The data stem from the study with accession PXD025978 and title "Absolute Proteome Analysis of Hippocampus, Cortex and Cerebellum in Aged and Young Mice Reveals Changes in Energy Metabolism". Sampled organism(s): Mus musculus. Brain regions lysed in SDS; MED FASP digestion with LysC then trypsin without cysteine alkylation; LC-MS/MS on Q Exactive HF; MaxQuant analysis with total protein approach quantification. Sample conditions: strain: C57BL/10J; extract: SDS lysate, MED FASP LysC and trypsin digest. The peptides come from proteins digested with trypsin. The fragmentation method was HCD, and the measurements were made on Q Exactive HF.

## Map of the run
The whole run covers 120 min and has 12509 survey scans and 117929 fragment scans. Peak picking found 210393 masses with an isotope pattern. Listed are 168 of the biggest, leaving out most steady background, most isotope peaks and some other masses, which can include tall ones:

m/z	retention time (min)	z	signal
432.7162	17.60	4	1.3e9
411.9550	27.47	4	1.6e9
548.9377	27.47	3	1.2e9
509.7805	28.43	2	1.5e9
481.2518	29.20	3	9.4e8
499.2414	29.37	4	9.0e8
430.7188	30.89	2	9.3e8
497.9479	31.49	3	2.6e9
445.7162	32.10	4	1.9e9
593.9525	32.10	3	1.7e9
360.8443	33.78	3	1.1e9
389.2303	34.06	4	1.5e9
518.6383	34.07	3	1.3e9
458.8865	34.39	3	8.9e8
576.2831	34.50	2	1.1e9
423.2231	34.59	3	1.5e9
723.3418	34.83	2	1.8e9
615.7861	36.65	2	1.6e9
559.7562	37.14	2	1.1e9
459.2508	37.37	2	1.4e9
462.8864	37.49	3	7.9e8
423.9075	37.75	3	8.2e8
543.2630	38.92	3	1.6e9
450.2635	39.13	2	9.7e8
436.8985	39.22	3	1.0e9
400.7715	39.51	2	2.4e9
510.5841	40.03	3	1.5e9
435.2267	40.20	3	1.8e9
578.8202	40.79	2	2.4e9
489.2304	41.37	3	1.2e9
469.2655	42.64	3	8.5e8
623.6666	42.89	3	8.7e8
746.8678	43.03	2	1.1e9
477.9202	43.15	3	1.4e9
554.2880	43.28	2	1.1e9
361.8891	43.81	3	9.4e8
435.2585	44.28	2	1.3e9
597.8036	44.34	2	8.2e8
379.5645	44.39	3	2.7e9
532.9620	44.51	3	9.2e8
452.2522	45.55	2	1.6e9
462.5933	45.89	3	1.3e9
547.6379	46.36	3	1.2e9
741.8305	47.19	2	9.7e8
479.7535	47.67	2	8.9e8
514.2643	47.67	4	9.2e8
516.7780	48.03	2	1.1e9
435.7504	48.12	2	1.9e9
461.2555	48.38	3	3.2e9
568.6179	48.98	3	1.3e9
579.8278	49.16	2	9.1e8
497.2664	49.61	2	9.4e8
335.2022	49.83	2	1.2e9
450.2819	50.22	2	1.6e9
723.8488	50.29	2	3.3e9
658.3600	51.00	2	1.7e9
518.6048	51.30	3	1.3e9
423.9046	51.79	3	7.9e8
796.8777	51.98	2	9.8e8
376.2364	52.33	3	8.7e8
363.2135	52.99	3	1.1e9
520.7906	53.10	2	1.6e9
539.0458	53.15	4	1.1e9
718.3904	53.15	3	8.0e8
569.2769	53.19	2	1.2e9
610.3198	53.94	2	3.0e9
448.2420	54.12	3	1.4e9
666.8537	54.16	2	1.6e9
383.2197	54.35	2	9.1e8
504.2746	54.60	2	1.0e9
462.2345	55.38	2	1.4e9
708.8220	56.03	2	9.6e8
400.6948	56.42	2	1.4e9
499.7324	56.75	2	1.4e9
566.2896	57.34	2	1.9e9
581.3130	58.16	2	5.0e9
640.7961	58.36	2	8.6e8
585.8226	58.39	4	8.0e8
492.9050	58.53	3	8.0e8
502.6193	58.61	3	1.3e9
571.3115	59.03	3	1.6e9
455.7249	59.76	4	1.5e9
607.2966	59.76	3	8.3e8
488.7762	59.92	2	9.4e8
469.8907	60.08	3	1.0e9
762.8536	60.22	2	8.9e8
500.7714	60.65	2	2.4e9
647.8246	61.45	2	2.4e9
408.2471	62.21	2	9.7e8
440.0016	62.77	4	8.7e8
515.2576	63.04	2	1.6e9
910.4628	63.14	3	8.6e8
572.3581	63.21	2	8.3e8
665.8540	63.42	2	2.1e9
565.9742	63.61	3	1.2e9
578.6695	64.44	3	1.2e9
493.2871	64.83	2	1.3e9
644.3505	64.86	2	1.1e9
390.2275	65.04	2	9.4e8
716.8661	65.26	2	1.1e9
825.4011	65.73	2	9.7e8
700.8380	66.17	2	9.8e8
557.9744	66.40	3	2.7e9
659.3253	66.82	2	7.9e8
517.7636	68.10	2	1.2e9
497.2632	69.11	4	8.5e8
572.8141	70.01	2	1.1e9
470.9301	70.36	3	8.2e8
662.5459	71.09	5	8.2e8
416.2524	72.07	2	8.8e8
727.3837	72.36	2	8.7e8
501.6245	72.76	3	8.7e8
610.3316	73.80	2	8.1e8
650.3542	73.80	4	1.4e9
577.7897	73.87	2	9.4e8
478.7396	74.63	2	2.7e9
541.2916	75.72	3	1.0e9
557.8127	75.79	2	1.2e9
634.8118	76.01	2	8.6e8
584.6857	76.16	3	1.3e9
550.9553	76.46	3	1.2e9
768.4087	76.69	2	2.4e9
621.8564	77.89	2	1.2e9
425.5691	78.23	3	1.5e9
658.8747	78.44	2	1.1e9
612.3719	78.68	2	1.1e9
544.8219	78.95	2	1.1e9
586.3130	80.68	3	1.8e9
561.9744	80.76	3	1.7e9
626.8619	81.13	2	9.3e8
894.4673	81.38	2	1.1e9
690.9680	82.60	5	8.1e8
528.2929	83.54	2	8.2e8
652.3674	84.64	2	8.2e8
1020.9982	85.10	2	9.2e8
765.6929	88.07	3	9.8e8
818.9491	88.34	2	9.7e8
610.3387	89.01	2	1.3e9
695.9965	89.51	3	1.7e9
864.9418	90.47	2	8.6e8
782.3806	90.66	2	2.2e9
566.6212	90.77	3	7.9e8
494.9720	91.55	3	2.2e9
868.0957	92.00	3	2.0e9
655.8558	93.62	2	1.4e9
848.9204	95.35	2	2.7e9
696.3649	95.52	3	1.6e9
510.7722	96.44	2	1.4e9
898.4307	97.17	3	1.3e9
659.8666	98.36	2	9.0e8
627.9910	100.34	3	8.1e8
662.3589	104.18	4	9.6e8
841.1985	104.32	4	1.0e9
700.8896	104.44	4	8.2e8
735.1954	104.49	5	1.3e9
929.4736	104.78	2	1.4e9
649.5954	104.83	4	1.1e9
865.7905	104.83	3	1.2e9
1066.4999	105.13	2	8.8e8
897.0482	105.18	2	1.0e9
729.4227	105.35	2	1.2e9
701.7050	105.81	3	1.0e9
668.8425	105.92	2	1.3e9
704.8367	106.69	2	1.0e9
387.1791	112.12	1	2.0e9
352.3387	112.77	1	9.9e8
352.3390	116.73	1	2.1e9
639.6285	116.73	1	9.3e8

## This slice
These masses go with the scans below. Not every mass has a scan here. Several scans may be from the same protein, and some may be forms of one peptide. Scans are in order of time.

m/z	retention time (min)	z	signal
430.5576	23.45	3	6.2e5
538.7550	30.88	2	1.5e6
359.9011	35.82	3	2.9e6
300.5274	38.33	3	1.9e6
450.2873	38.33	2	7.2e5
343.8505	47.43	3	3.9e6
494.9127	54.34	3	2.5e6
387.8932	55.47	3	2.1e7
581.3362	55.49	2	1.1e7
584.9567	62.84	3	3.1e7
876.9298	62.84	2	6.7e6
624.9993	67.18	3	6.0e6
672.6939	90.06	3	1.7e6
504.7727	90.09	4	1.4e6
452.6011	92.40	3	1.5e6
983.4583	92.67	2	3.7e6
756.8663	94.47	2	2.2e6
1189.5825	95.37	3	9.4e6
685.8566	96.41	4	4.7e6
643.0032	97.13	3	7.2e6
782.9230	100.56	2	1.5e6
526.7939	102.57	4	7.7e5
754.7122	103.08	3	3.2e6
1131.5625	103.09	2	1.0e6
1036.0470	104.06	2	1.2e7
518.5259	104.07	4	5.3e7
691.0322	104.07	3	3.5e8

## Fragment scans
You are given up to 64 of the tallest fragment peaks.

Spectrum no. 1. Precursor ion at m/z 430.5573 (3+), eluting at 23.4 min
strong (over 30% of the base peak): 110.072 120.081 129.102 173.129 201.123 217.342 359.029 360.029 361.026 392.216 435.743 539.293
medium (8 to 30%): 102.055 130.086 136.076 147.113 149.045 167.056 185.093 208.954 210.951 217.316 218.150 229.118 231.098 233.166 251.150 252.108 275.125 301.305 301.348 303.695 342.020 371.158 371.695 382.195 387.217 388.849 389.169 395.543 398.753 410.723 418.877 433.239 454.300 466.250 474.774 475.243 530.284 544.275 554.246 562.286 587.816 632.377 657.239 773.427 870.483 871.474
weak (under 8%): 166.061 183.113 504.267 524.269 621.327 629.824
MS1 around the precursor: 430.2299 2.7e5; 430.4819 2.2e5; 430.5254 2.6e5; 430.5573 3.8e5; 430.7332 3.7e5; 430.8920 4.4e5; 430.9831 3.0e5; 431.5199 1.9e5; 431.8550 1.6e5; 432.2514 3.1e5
Peptide call: DPEVNEFRRK
Chance of being right: 90%
Assigned peaks: 102.055 (immonium E), 120.081 (immonium F), 129.102 (y1-H2O), 130.086 (y1-NH3), 147.113 (y1), 185.093 (a2), 303.695 (y4²⁺), 392.216 (y9³⁺), 474.774 (y7²⁺), 530.284 (y8-H2O²⁺), 539.293 (y8²⁺), 587.816 (y9²⁺)

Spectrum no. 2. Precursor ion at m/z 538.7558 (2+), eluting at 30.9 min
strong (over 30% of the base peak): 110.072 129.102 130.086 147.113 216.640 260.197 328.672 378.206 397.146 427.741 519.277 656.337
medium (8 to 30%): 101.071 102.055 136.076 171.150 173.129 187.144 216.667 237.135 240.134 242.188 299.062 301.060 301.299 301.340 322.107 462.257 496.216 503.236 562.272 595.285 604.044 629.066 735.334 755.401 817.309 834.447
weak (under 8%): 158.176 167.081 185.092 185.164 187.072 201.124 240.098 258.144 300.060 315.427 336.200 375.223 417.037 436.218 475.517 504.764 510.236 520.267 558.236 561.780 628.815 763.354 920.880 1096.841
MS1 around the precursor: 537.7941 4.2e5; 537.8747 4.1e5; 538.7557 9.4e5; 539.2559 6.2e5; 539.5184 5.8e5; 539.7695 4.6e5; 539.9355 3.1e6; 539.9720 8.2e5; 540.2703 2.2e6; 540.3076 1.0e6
Peptide call: no confident match

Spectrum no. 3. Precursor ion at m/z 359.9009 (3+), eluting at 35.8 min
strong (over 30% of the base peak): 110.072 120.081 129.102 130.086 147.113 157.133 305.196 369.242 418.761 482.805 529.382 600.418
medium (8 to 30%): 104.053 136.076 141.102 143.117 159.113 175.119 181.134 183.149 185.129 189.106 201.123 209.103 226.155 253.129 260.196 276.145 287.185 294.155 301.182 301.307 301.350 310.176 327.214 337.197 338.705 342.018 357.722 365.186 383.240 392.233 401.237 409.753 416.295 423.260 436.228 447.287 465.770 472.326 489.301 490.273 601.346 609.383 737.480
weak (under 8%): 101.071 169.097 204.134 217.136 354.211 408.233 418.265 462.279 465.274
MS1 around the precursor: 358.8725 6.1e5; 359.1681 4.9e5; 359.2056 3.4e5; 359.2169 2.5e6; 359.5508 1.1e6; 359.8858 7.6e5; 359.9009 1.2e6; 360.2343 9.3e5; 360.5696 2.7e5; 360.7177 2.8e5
Peptide call: LAGVHALLRK
Chance of being right: 95%
Assigned peaks: 110.072 (immonium H), 129.102 (y1-H2O), 130.086 (y1-NH3), 147.113 (y1), 157.133 (a2), 185.129 (b2), 209.103 (internal HA), 294.155 (internal GVH), 369.242 (y6²⁺), 416.295 (y3), 447.287 (y8²⁺), 482.805 (y9²⁺), 529.382 (y4), 600.418 (y5), 737.480 (y6)

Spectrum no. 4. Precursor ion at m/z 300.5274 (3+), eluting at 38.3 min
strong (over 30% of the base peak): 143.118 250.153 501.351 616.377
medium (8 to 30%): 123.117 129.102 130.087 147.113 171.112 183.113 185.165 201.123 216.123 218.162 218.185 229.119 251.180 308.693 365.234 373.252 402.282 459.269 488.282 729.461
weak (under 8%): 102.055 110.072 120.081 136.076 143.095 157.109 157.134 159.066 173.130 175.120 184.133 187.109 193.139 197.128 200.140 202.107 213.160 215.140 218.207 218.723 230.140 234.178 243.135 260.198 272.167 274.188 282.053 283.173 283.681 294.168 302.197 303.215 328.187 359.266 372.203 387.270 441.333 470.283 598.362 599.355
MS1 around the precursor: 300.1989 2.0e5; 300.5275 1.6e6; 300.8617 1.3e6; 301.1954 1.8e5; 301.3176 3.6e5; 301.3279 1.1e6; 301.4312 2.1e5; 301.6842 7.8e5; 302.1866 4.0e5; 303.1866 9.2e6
Peptide call: AVLDVVRK
Chance of being right: 99%
Assigned peaks: 129.102 (y1-H2O), 130.087 (y1-NH3), 143.118 (a2), 147.113 (y1), 171.112 (b2), 185.165 (internal VL-CO), 201.123 (internal LD-CO), 213.160 (internal VL), 229.119 (internal LD), 251.180 (y4²⁺), 303.215 (y2), 308.693 (y5²⁺), 328.187 (internal VLD), 365.234 (y6²⁺), 402.282 (y3), 501.351 (y4), 598.362 (y5-H2O), 599.355 (y5-NH3), 616.377 (y5), 729.461 (y6)

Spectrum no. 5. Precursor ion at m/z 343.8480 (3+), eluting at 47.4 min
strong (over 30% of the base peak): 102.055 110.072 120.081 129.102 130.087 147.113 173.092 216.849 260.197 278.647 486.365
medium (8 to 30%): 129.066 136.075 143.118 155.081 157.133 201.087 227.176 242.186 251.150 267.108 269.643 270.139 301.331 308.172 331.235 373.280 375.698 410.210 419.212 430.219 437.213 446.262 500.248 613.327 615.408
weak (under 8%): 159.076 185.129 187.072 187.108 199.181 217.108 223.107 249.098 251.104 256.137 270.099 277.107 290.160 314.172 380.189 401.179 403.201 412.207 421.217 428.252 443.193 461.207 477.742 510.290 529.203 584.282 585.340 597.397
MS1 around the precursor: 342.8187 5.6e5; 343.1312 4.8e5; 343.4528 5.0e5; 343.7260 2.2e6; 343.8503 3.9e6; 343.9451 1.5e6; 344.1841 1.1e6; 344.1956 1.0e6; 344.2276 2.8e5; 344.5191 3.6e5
Peptide call: GLHEFDALK
Chance of being right: 90%
Assigned peaks: 102.055 (immonium E), 110.072 (immonium H), 120.081 (immonium F), 129.102 (y1-H2O), 130.087 (y1-NH3), 143.118 (a2), 147.113 (y1), 157.133 (internal AL-CO), 159.076 (internal DA-CO), 185.129 (internal AL), 187.072 (internal DA), 242.186 (y2-H2O), 249.098 (internal HE-H2O), 251.150 (internal LH), 260.197 (y2), 267.108 (internal HE), 290.160 (b3-H2O), 308.172 (b3), 331.235 (y3), 421.217 (y7-H2O²⁺), 428.252 (y4-H2O), 430.219 (y7²⁺), 437.213 (b4), 446.262 (y4), 529.203 (internal HEFD), 584.282 (b5)

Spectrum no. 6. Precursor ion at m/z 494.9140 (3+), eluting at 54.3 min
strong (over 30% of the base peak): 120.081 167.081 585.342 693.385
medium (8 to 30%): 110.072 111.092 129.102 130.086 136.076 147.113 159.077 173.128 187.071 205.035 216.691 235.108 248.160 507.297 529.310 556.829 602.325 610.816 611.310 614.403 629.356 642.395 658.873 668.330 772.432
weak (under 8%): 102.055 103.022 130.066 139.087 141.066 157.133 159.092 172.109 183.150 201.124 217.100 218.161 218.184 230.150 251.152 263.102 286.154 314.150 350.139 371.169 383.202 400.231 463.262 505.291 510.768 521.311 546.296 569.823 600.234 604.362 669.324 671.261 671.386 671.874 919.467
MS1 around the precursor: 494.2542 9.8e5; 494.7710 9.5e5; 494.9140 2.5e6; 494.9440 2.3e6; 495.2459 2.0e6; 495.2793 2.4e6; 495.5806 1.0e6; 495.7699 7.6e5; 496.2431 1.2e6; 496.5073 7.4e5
Peptide call: FDEALRESWTTK
Chance of being right: 99%
Assigned peaks: 102.055 (immonium E), 120.081 (immonium F), 129.102 (y1-H2O), 130.086 (y1-NH3), 147.113 (y1), 159.092 (immonium W), 230.150 (y2-H2O), 235.108 (a2), 248.160 (y2), 263.102 (b2), 546.296 (y9²⁺), 610.816 (y10²⁺), 668.330 (y11²⁺)

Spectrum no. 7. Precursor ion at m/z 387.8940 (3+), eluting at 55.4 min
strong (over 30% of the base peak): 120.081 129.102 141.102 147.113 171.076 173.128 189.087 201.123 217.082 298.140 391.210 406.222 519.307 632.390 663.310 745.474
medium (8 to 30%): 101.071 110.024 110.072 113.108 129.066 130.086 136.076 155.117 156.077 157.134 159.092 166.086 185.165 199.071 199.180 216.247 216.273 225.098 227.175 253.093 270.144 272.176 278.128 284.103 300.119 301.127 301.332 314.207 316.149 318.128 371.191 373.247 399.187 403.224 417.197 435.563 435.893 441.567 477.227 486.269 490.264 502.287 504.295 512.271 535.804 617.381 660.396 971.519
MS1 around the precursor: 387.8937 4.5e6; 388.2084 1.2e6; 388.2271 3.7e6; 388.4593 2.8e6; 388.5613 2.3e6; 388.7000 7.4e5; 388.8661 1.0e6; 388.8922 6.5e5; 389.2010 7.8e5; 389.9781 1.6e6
Peptide call: TDTVIILCRK
Chance of being right: 99%
Assigned peaks: 129.102 (y1-H2O), 130.086 (y1-NH3), 147.113 (y1), 189.087 (a2), 199.071 (b2-H2O), 217.082 (b2), 298.140 (internal DTV-H2O), 300.119 (b3-H2O), 314.207 (internal TVI), 316.149 (internal DTV), 318.128 (b3), 399.187 (b4-H2O), 406.222 (y3), 417.197 (b4), 512.271 (b5-H2O), 519.307 (y4), 632.390 (y5), 745.474 (y6)

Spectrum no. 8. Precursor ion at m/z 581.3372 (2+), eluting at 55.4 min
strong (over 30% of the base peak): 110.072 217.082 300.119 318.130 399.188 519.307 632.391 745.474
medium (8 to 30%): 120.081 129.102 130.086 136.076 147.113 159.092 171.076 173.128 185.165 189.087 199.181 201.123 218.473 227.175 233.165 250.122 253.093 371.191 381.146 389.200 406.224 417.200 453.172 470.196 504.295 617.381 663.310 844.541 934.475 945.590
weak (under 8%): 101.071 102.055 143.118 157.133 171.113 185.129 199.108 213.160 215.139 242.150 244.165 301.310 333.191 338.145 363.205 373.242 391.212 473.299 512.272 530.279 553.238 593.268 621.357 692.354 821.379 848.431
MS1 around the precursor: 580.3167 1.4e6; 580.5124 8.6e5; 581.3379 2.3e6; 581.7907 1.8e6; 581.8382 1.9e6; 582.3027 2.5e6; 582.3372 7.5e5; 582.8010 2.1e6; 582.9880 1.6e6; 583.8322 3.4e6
The same neutral mass as scan 7, in a different charge state and at about the same time. Shared peaks include that scan's b2, b3, b4, y1, y3, y4, y5 and y6.
Peptide call: TDTVIILCRK
Chance of being right: 99%
Assigned peaks: 129.102 (y1-H2O), 130.086 (y1-NH3), 147.113 (y1), 173.128 (internal TV-CO), 185.165 (internal VI-CO), 189.087 (a2), 199.181 (internal II-CO), 201.123 (internal TV), 213.160 (internal VI), 217.082 (b2), 227.175 (internal II), 300.119 (b3-H2O), 318.130 (b3), 373.242 (y6²⁺), 389.200 (y3-NH3), 399.188 (b4-H2O), 406.224 (y3), 417.200 (b4), 473.299 (y8²⁺), 512.272 (b5-H2O), 519.307 (y4), 530.279 (b5), 632.391 (y5), 745.474 (y6), 844.541 (y7), 945.590 (y8)

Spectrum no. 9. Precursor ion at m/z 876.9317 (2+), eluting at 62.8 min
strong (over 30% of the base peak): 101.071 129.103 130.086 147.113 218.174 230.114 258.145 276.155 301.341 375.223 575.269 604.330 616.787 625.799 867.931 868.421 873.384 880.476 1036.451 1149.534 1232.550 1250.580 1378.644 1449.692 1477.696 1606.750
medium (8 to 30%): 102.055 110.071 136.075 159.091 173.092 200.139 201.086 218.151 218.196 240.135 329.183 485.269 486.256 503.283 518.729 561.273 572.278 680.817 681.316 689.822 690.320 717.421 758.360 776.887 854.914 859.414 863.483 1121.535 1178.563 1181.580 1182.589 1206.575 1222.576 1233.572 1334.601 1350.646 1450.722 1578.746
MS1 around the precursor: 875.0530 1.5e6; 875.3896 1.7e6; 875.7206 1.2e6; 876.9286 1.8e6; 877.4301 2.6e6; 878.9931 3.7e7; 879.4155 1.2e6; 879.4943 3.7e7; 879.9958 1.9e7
Peptide call: AENTRWDYLTQVEK
Chance of being right: 99%
Assigned peaks: 101.071 (immonium Q), 102.055 (immonium E), 129.103 (y1-H2O), 130.086 (y1-NH3), 136.075 (immonium Y), 147.113 (y1), 159.091 (immonium W), 173.092 (a2), 201.086 (b2), 230.114 (internal TQ), 258.145 (y2-H2O), 276.155 (y2), 329.183 (internal TQV), 375.223 (y3), 485.269 (y4-H2O), 486.256 (y4-NH3), 503.283 (y4), 518.729 (b8²⁺), 572.278 (b5), 575.269 (b9²⁺), 604.330 (y5), 616.787 (b10-H2O²⁺), 625.799 (b10²⁺), 680.817 (b11-H2O²⁺), 681.316 (b11-NH3²⁺), 689.822 (b11²⁺), 690.320 (b11²⁺ iso1), 717.421 (y6), 758.360 (b6), 776.887 (y12²⁺), 867.931 (precursor-H2O²⁺), 868.421 (precursor-NH3²⁺), 873.384 (b7), 880.476 (y7), 1036.451 (b8), 1121.535 (a9), 1149.534 (b9), 1181.580 (y9), 1182.589 (y9 iso1), 1222.576 (a10), 1250.580 (b10), 1350.646 (a11), 1378.644 (b11), 1477.696 (b12), 1578.746 (a13), 1606.750 (b13)

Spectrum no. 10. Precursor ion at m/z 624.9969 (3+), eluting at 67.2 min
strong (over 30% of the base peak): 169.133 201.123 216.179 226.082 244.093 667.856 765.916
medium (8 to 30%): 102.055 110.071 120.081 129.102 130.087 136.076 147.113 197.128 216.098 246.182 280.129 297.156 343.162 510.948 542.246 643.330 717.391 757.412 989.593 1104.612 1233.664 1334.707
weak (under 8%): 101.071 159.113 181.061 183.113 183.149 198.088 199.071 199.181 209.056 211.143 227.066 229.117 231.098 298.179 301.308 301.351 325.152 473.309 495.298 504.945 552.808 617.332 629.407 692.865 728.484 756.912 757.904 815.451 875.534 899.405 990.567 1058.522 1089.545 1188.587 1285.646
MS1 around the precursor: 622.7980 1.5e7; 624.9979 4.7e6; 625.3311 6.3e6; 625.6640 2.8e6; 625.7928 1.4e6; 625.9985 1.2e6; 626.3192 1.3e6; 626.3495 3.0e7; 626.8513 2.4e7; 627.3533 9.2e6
Peptide call: ENVPVTEDNFVRVQVK
Chance of being right: 99%
Assigned peaks: 101.071 (immonium Q), 102.055 (a1), 120.081 (immonium F), 129.102 (y1-H2O), 130.087 (y1-NH3), 147.113 (y1), 169.133 (internal VP-CO), 183.113 (internal VT-H2O), 197.128 (internal VP), 201.123 (internal VT), 216.098 (a2), 226.082 (b2-H2O), 227.066 (b2-NH3), 231.098 (internal TE), 244.093 (b2), 246.182 (y2), 325.152 (b3-H2O), 343.162 (b3), 473.309 (y4), 495.298 (y8²⁺), 510.948 (y13³⁺), 542.246 (internal PVTED), 552.808 (y9²⁺), 617.332 (y10²⁺), 629.407 (y5), 667.856 (y11²⁺), 717.391 (y12²⁺), 728.484 (y6), 756.912 (y13-H2O²⁺), 757.412 (y13-NH3²⁺), 765.916 (y13²⁺), 815.451 (y14²⁺), 989.593 (y8), 1104.612 (y9), 1233.664 (y10), 1334.707 (y11)

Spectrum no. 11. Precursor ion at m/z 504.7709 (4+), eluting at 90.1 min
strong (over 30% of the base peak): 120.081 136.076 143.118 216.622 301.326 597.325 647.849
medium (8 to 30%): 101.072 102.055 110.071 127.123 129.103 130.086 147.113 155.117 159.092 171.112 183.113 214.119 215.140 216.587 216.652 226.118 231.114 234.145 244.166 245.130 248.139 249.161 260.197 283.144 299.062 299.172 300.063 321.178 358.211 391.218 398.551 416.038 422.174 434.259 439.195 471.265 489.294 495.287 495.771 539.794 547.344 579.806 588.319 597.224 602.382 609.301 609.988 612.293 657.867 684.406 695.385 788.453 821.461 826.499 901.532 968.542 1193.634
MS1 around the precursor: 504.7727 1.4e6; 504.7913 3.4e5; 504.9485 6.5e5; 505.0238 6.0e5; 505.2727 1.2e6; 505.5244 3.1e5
Peptide call: GIQFYLTPQFHHLLSSK
Chance of being right: 99%
Assigned peaks: 101.072 (immonium Q), 110.071 (immonium H), 120.081 (immonium F), 129.103 (y1-H2O), 130.086 (y1-NH3), 136.076 (immonium Y), 143.118 (a2), 147.113 (y1), 171.112 (b2), 215.140 (internal LT), 226.118 (internal PQ), 234.145 (y2), 299.172 (b3), 321.178 (y3), 398.551 (y10³⁺), 434.259 (y4), 439.195 (internal QFY), 539.794 (y9-H2O²⁺), 547.344 (y5), 588.319 (y10-H2O²⁺), 597.325 (y10²⁺), 609.301 (b5), 647.849 (y11²⁺), 684.406 (y6), 695.385 (y12-H2O²⁺), 821.461 (y7), 968.542 (y8), 1193.634 (y10)

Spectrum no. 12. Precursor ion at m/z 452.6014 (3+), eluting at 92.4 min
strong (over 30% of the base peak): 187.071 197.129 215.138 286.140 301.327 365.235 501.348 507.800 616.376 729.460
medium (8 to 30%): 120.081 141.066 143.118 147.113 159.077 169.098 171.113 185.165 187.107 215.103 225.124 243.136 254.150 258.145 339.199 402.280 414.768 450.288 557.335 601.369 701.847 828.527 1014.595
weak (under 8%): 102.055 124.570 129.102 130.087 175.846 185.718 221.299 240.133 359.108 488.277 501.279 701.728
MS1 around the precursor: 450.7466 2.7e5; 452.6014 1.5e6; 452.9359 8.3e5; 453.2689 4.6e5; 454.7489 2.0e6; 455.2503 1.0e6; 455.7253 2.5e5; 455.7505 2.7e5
Compared with scan 4, this peptide measures about 456.22 Da heavier. The peaks in common include scan 4's y1, y3, y4, y5, y6 and y6²⁺.
Peptide call: ELVDAVLDVVRK
Chance of being right: 99%
Assigned peaks: 102.055 (a1), 129.102 (y1-H2O), 130.087 (y1-NH3), 143.118 (internal AV-CO), 147.113 (y1), 159.077 (internal DA-CO), 171.113 (internal AV), 187.071 (internal DA), 187.107 (internal VD-CO), 215.103 (internal VD), 215.138 (a2), 225.124 (b2-H2O), 243.136 (b2), 286.140 (internal VDA), 365.235 (y6²⁺), 402.280 (y3), 414.768 (y7²⁺), 450.288 (y8²⁺), 501.348 (y4), 507.800 (y9²⁺), 557.335 (y10²⁺), 616.376 (y5), 729.460 (y6), 828.527 (y7), 1014.595 (y9)

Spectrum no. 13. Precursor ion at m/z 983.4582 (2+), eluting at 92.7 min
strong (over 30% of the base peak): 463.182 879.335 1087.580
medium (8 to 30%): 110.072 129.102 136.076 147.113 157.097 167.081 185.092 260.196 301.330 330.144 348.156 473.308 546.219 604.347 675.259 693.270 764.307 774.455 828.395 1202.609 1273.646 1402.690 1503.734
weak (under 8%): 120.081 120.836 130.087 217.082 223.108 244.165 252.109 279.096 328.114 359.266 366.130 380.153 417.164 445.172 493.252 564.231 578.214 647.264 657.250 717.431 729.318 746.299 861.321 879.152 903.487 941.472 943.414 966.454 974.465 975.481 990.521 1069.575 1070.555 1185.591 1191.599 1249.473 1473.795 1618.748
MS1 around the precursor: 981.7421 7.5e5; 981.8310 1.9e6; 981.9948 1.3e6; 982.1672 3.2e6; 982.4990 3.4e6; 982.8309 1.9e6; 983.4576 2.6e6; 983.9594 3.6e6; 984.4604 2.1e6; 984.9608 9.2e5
Peptide call: PSYDTEADPSEGLMNVLK
Chance of being right: 99%
Assigned peaks: 129.102 (y1-H2O), 130.087 (y1-NH3), 136.076 (immonium Y), 147.113 (y1), 157.097 (a2), 167.081 (b2-H2O), 185.092 (b2), 217.082 (internal DT), 260.196 (y2), 279.096 (internal YD), 330.144 (b3-H2O), 348.156 (b3), 359.266 (y3), 366.130 (internal SYD), 417.164 (internal DTEA), 445.172 (b4-H2O), 463.182 (b4), 473.308 (y4), 546.219 (b5-H2O), 564.231 (b5), 604.347 (y5), 675.259 (b6-H2O), 693.270 (b6), 717.431 (y6), 746.299 (b7-H2O), 764.307 (b7), 774.455 (y7), 861.321 (b8-H2O), 879.335 (b8), 903.487 (y8), 974.465 (precursor-H2O²⁺), 990.521 (y9), 1069.575 (y10-H2O), 1070.555 (y10-NH3), 1087.580 (y10), 1185.591 (y11-NH3), 1202.609 (y11), 1249.473 (b12), 1273.646 (y12), 1402.690 (y13), 1503.734 (y14), 1618.748 (y15)

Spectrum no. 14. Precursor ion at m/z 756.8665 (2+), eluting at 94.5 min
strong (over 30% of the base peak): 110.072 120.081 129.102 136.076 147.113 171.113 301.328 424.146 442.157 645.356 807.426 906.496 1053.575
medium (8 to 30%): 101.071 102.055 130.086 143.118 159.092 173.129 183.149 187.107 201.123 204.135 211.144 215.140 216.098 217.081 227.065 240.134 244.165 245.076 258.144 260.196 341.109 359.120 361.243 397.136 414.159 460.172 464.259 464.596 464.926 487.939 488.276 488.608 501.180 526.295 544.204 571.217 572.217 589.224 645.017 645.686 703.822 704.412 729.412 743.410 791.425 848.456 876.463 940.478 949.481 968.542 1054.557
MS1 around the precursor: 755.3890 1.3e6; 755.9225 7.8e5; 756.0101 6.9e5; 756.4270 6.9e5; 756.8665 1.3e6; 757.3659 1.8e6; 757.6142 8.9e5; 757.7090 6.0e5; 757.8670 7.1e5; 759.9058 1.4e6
Peptide call: EDNTFVCTLETLK
Chance of being right: 99%
Assigned peaks: 102.055 (a1), 120.081 (immonium F), 129.102 (y1-H2O), 130.086 (y1-NH3), 147.113 (y1), 217.081 (a2), 227.065 (b2-H2O), 245.076 (b2), 260.196 (y2), 341.109 (b3-H2O), 359.120 (b3), 361.243 (y3), 442.157 (b4-H2O), 460.172 (b4), 589.224 (b5-H2O), 704.412 (y6), 807.426 (y7), 906.496 (y8), 1053.575 (y9)

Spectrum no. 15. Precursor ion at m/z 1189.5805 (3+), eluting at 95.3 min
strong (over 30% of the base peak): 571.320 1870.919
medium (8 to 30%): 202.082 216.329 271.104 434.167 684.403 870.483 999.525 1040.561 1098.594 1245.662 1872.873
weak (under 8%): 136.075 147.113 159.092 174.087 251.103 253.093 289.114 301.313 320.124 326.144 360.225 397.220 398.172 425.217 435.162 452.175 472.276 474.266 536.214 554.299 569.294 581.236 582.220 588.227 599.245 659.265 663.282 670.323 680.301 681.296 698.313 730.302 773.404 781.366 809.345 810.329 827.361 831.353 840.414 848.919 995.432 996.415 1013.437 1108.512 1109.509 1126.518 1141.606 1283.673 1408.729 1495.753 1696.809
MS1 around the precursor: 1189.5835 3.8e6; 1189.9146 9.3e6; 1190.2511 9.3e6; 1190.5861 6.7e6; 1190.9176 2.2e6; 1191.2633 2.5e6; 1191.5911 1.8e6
Peptide call: MSMKEVDEQM(+15.99)LSVQSKNSSYFVEWIPNNVK via the M+3 peak
Chance of being right: 45%
Alternatives: MSM(+15.99)KEVDEQMLSVQSKNSSYFVEWIPNNVK via the M+3 peak [20%]; M(+15.99)SMKEVDEQMLSVQSKNSSYFVEWIPNNVK via the M+3 peak [20%]; anything else [15%]
The doubt is over which residue is modified.
Assigned peaks for the first candidate: 136.075 (immonium Y), 147.113 (y1), 159.092 (immonium W), 174.087 (internal NS-CO), 202.082 (internal NS), 251.103 (internal SY), 271.104 (internal NSS-H2O), 289.114 (internal NSS), 326.144 (internal PNN), 360.225 (y3), 397.220 (internal WIP), 398.172 (internal SYF), 425.217 (internal PNNV), 452.175 (internal NSSY), 474.266 (y4), 571.320 (y5), 684.403 (y6), 840.414 (y14-NH3²⁺), 848.919 (y14²⁺), 870.483 (y7), 999.525 (y8), 1098.594 (y9), 1245.662 (y10), 1408.729 (y11), 1495.753 (y12)

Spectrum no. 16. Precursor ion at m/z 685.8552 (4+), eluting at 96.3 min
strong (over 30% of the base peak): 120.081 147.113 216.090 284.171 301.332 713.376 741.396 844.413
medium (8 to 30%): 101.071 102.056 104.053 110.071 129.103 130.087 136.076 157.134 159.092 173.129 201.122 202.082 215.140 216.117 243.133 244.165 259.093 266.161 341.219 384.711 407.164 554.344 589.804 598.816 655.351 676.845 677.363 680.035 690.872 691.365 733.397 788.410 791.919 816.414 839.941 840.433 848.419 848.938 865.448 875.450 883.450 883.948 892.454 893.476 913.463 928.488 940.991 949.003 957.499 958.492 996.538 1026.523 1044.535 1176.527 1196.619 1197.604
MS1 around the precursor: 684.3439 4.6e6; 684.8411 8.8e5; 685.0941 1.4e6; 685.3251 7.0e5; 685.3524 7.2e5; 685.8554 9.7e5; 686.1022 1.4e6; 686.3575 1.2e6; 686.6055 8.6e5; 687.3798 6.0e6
Peptide call: none found

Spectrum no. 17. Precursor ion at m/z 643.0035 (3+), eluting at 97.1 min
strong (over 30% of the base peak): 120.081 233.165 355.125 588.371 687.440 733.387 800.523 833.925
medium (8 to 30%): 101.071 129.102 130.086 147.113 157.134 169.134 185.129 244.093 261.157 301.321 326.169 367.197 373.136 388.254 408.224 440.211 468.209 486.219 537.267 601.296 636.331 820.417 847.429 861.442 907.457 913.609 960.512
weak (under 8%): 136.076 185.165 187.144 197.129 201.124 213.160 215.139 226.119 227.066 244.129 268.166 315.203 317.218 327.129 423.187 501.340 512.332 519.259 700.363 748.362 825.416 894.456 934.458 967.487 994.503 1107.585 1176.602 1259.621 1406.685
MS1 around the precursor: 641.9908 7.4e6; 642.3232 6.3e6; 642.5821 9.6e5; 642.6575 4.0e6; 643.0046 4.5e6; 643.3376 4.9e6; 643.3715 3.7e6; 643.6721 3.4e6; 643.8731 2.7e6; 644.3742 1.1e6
Peptide call: LFSERIDVFSPVEFNK
Chance of being right: 99%
Assigned peaks: 120.081 (immonium F), 129.102 (y1-H2O), 130.086 (y1-NH3), 147.113 (y1), 169.134 (internal PV-CO), 197.129 (internal PV), 233.165 (a2), 244.129 (y2-NH3), 261.157 (b2), 326.169 (internal PVE), 367.197 (y6²⁺), 408.224 (y3), 519.259 (y4-H2O), 537.267 (y4), 636.331 (y5), 733.387 (y6), 820.417 (y7), 825.416 (b14-NH3²⁺), 833.925 (b14²⁺), 861.442 (b7), 907.457 (y15²⁺), 960.512 (b8), 967.487 (y8), 1107.585 (b9), 1176.602 (b10-H2O)
Apparently also in the isolation window: EDQILVSLAGLK, 2+, precursor 643.37. Ions: 317.218 (y3), 373.136 (b3), 388.254 (y4), 486.219 (b4), 501.340 (y5), 588.371 (y6), 687.440 (y7), 800.523 (y8), 913.609 (y9)

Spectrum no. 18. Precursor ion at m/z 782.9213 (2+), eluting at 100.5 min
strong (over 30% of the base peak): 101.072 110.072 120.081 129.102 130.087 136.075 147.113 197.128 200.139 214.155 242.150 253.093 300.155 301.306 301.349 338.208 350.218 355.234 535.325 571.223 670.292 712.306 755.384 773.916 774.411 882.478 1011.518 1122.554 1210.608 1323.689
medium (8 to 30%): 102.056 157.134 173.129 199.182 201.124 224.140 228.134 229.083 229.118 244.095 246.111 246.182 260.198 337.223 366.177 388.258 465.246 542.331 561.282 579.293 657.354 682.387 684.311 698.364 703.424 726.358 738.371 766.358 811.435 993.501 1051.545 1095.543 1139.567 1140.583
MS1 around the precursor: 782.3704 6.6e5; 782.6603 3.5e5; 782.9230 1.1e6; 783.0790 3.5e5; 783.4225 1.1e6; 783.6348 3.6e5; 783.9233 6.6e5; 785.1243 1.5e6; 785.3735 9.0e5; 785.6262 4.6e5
Peptide call: QLLAQEAEFFQLK
Chance of being right: 99%
Assigned peaks: 101.072 (a1), 102.056 (immonium E), 120.081 (immonium F), 129.102 (y1-H2O), 130.087 (y1-NH3), 147.113 (y1), 214.155 (a2), 224.140 (b2-H2O), 242.150 (b2), 260.198 (y2), 337.223 (b3-H2O), 338.208 (b3-NH3), 355.234 (b3), 388.258 (y3), 535.325 (y4), 561.282 (y9-H2O²⁺), 682.387 (y5), 773.916 (precursor-H2O²⁺), 774.411 (precursor-NH3²⁺), 811.435 (y6), 882.478 (y7), 993.501 (y8-H2O), 1011.518 (y8), 1122.554 (y9-NH3), 1139.567 (y9), 1210.608 (y10), 1323.689 (y11)

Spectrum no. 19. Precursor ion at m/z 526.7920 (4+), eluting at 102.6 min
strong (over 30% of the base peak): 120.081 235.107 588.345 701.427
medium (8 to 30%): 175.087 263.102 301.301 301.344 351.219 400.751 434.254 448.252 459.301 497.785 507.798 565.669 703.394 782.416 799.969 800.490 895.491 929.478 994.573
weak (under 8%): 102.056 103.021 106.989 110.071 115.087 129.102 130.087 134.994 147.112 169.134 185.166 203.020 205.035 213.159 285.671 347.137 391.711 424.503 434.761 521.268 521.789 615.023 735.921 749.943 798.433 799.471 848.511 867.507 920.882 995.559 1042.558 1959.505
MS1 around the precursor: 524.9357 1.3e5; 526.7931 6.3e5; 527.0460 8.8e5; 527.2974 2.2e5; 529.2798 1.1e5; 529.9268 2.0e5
Peptide call: DFFPVGREVSGIVLEVGRK
Chance of being right: 99%
Assigned peaks: 102.056 (immonium E), 120.081 (immonium F), 129.102 (y1-H2O), 130.087 (y1-NH3), 147.112 (y1), 185.166 (internal IV-CO), 213.159 (internal IV), 235.107 (a2), 263.102 (b2), 285.671 (y5-H2O²⁺), 351.219 (y6²⁺), 400.751 (y7²⁺), 424.503 (y16⁴⁺), 459.301 (y4), 565.669 (y16³⁺), 588.345 (y5), 701.427 (y6), 749.943 (y14²⁺), 799.471 (y15²⁺), 799.969 (y15²⁺ iso1), 800.490 (y7)

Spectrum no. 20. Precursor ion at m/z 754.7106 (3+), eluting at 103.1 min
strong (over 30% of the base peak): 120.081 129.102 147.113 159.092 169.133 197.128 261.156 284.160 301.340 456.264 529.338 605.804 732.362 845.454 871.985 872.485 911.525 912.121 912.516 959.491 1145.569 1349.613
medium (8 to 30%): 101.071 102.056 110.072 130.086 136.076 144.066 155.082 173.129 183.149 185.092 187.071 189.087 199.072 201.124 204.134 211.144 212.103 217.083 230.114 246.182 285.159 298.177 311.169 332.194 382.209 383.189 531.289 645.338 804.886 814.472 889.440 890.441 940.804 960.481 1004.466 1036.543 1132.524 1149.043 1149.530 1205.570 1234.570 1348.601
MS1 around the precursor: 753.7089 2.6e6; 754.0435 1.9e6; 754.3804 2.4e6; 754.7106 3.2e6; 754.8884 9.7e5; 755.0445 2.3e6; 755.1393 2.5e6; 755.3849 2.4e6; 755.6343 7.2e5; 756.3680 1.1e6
Peptide call: GATVAFLNDEVWNLSNAQQGK
Chance of being right: 99%
Assigned peaks: 101.071 (a2), 102.056 (immonium E), 120.081 (immonium F), 129.102 (y1-H2O), 130.086 (y1-NH3), 147.113 (y1), 159.092 (immonium W), 204.134 (y2), 212.103 (b3-H2O), 230.114 (b3), 311.169 (b4-H2O), 332.194 (y3), 382.209 (b5-H2O), 531.289 (y5), 645.338 (y6), 732.362 (y7), 845.454 (y8), 889.440 (b9), 959.491 (y9), 1145.569 (y10)

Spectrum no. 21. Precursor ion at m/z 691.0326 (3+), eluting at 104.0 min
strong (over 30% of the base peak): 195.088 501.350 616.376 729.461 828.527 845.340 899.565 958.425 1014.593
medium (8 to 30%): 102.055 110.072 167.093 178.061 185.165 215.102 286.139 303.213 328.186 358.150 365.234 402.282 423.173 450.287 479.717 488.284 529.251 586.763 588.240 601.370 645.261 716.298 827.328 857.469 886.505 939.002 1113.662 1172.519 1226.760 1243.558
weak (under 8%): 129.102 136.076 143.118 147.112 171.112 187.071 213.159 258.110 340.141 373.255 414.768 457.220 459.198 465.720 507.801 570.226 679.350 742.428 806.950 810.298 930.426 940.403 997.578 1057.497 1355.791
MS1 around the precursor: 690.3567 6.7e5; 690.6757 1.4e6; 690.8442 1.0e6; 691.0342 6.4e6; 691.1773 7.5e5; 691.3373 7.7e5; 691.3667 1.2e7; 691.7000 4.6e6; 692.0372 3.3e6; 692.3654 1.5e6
Relative to scan 12, this peptide measures about 715.29 Da heavier. Recurring here: scan 12's y5, y6, y6²⁺, y7, y7²⁺, y8²⁺, y9 and y9²⁺. Moved by the same mass: that scan's b2 to 958.425 (b9 here).
Peptide call: GHYTEGAELVDAVLDVVRK
Chance of being right: 99%
Assigned peaks: 102.055 (immonium E), 110.072 (immonium H), 129.102 (y1-H2O), 136.076 (immonium Y), 143.118 (internal AV-CO), 147.112 (y1), 167.093 (a2), 171.112 (internal AV), 185.165 (internal LV-CO), 187.071 (internal EG), 195.088 (b2), 213.159 (internal LV), 215.102 (internal VD), 258.110 (internal EGA), 286.139 (internal VDA), 303.213 (y2), 328.186 (internal LVD), 340.141 (b3-H2O), 358.150 (b3), 365.234 (y6²⁺), 402.282 (y3), 414.768 (y7²⁺), 423.173 (b8²⁺), 450.287 (y8²⁺), 459.198 (b4), 479.717 (b9²⁺), 501.350 (y4), 507.801 (y9²⁺), 529.251 (b10²⁺), 570.226 (b5-H2O), 586.763 (b11²⁺), 588.240 (b5), 616.376 (y5), 645.261 (b6), 716.298 (b7), 729.461 (y6), 742.428 (y14²⁺), 806.950 (y15²⁺), 827.328 (b8-H2O), 828.527 (y7), 845.340 (b8), 857.469 (y16²⁺), 899.565 (y8), 930.426 (a9), 939.002 (y17²⁺), 958.425 (b9), 1014.593 (y9), 1057.497 (b10), 1113.662 (y10), 1172.519 (b11), 1243.558 (b12), 1355.791 (y12)

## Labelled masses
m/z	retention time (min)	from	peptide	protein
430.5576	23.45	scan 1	DPEVNEFRRK	Pik3cb
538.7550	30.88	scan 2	unassigned	-
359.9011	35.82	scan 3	LAGVHALLRK	Vps51
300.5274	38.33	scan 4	AVLDVVRK	Tubb4a
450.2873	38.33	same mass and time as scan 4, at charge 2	AVLDVVRK	Tubb4a
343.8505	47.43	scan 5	GLHEFDALK	Pik3cb
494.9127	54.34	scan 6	FDEALRESWTTK	Pik3cb
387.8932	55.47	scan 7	TDTVIILCRK	Cacybp
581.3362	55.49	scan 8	TDTVIILCRK	Cacybp
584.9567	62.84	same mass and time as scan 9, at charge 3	AENTRWDYLTQVEK	Cacybp
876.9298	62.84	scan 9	AENTRWDYLTQVEK	Cacybp
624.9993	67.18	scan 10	ENVPVTEDNFVRVQVK	Cryzl1
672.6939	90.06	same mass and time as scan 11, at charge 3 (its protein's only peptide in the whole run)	GIQFYLTPQFHHLLSSK	Slc6a7 (rests on one peptide)
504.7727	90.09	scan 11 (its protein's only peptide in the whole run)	GIQFYLTPQFHHLLSSK	Slc6a7 (rests on one peptide)
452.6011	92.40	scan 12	ELVDAVLDVVRK	Tubb4a
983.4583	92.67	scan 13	PSYDTEADPSEGLMNVLK	Cacybp
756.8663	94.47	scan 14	EDNTFVCTLETLK	Kctd4
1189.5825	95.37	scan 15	MSMKEVDEQM(+15.99)LSVQSKNSSYFVEWIPNNVK via the M+3 peak (site uncertain)	Tubb4a
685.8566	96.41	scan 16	unassigned	-
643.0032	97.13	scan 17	LFSERIDVFSPVEFNK	Vps51
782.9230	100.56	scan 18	QLLAQEAEFFQLK	Kctd4
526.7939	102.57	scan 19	DFFPVGREVSGIVLEVGRK	Cryzl1
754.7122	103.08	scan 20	GATVAFLNDEVWNLSNAQQGK	Cryzl1
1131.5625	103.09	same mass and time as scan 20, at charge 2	GATVAFLNDEVWNLSNAQQGK	Cryzl1
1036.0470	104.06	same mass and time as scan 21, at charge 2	GHYTEGAELVDAVLDVVRK	Tubb4a
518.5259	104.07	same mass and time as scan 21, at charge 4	GHYTEGAELVDAVLDVVRK	Tubb4a
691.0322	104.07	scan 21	GHYTEGAELVDAVLDVVRK	Tubb4a

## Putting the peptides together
- Scans 1, 5 and 6: 3 peptides of Phosphatidylinositol 4,5-bisphosphate 3-kinase catalytic subunit beta isoform (Pik3cb, Q8BTI9). These scans cover residues 127-145 and 1039-1050 of its 1064 residues.
- Scans 3 and 17: 2 peptides of Vacuolar protein sorting-associated protein 51 homolog (Vps51, Q3UVL4). These scans cover residues 167-176 and 681-696 of its 782 residues.
- Scans 4, 12, 15 and 21: 4 peptides of Tubulin beta-4A chain (Tubb4a, Q9D6F9). These scans cover residues 104-122 and 321-350 of its 444 residues.
- Scans 7, 8, 9 and 13: 3 peptides of Calcyclin-binding protein (Cacybp, Q9CXW3). These scans cover residues 148-157, 159-172 and 180-197 of its 229 residues.
- Scans 10, 19 and 20: 3 peptides of Quinone oxidoreductase-like protein 1 (Cryzl1, Q921W4). These scans cover residues 23-38, 58-76 and 278-298 of its 348 residues.
- Scans 14 and 18: 2 peptides of BTB/POZ domain-containing protein KCTD4 (Kctd4, Q9D7X1). These scans cover residues 108-120 and 212-224 of its 259 residues.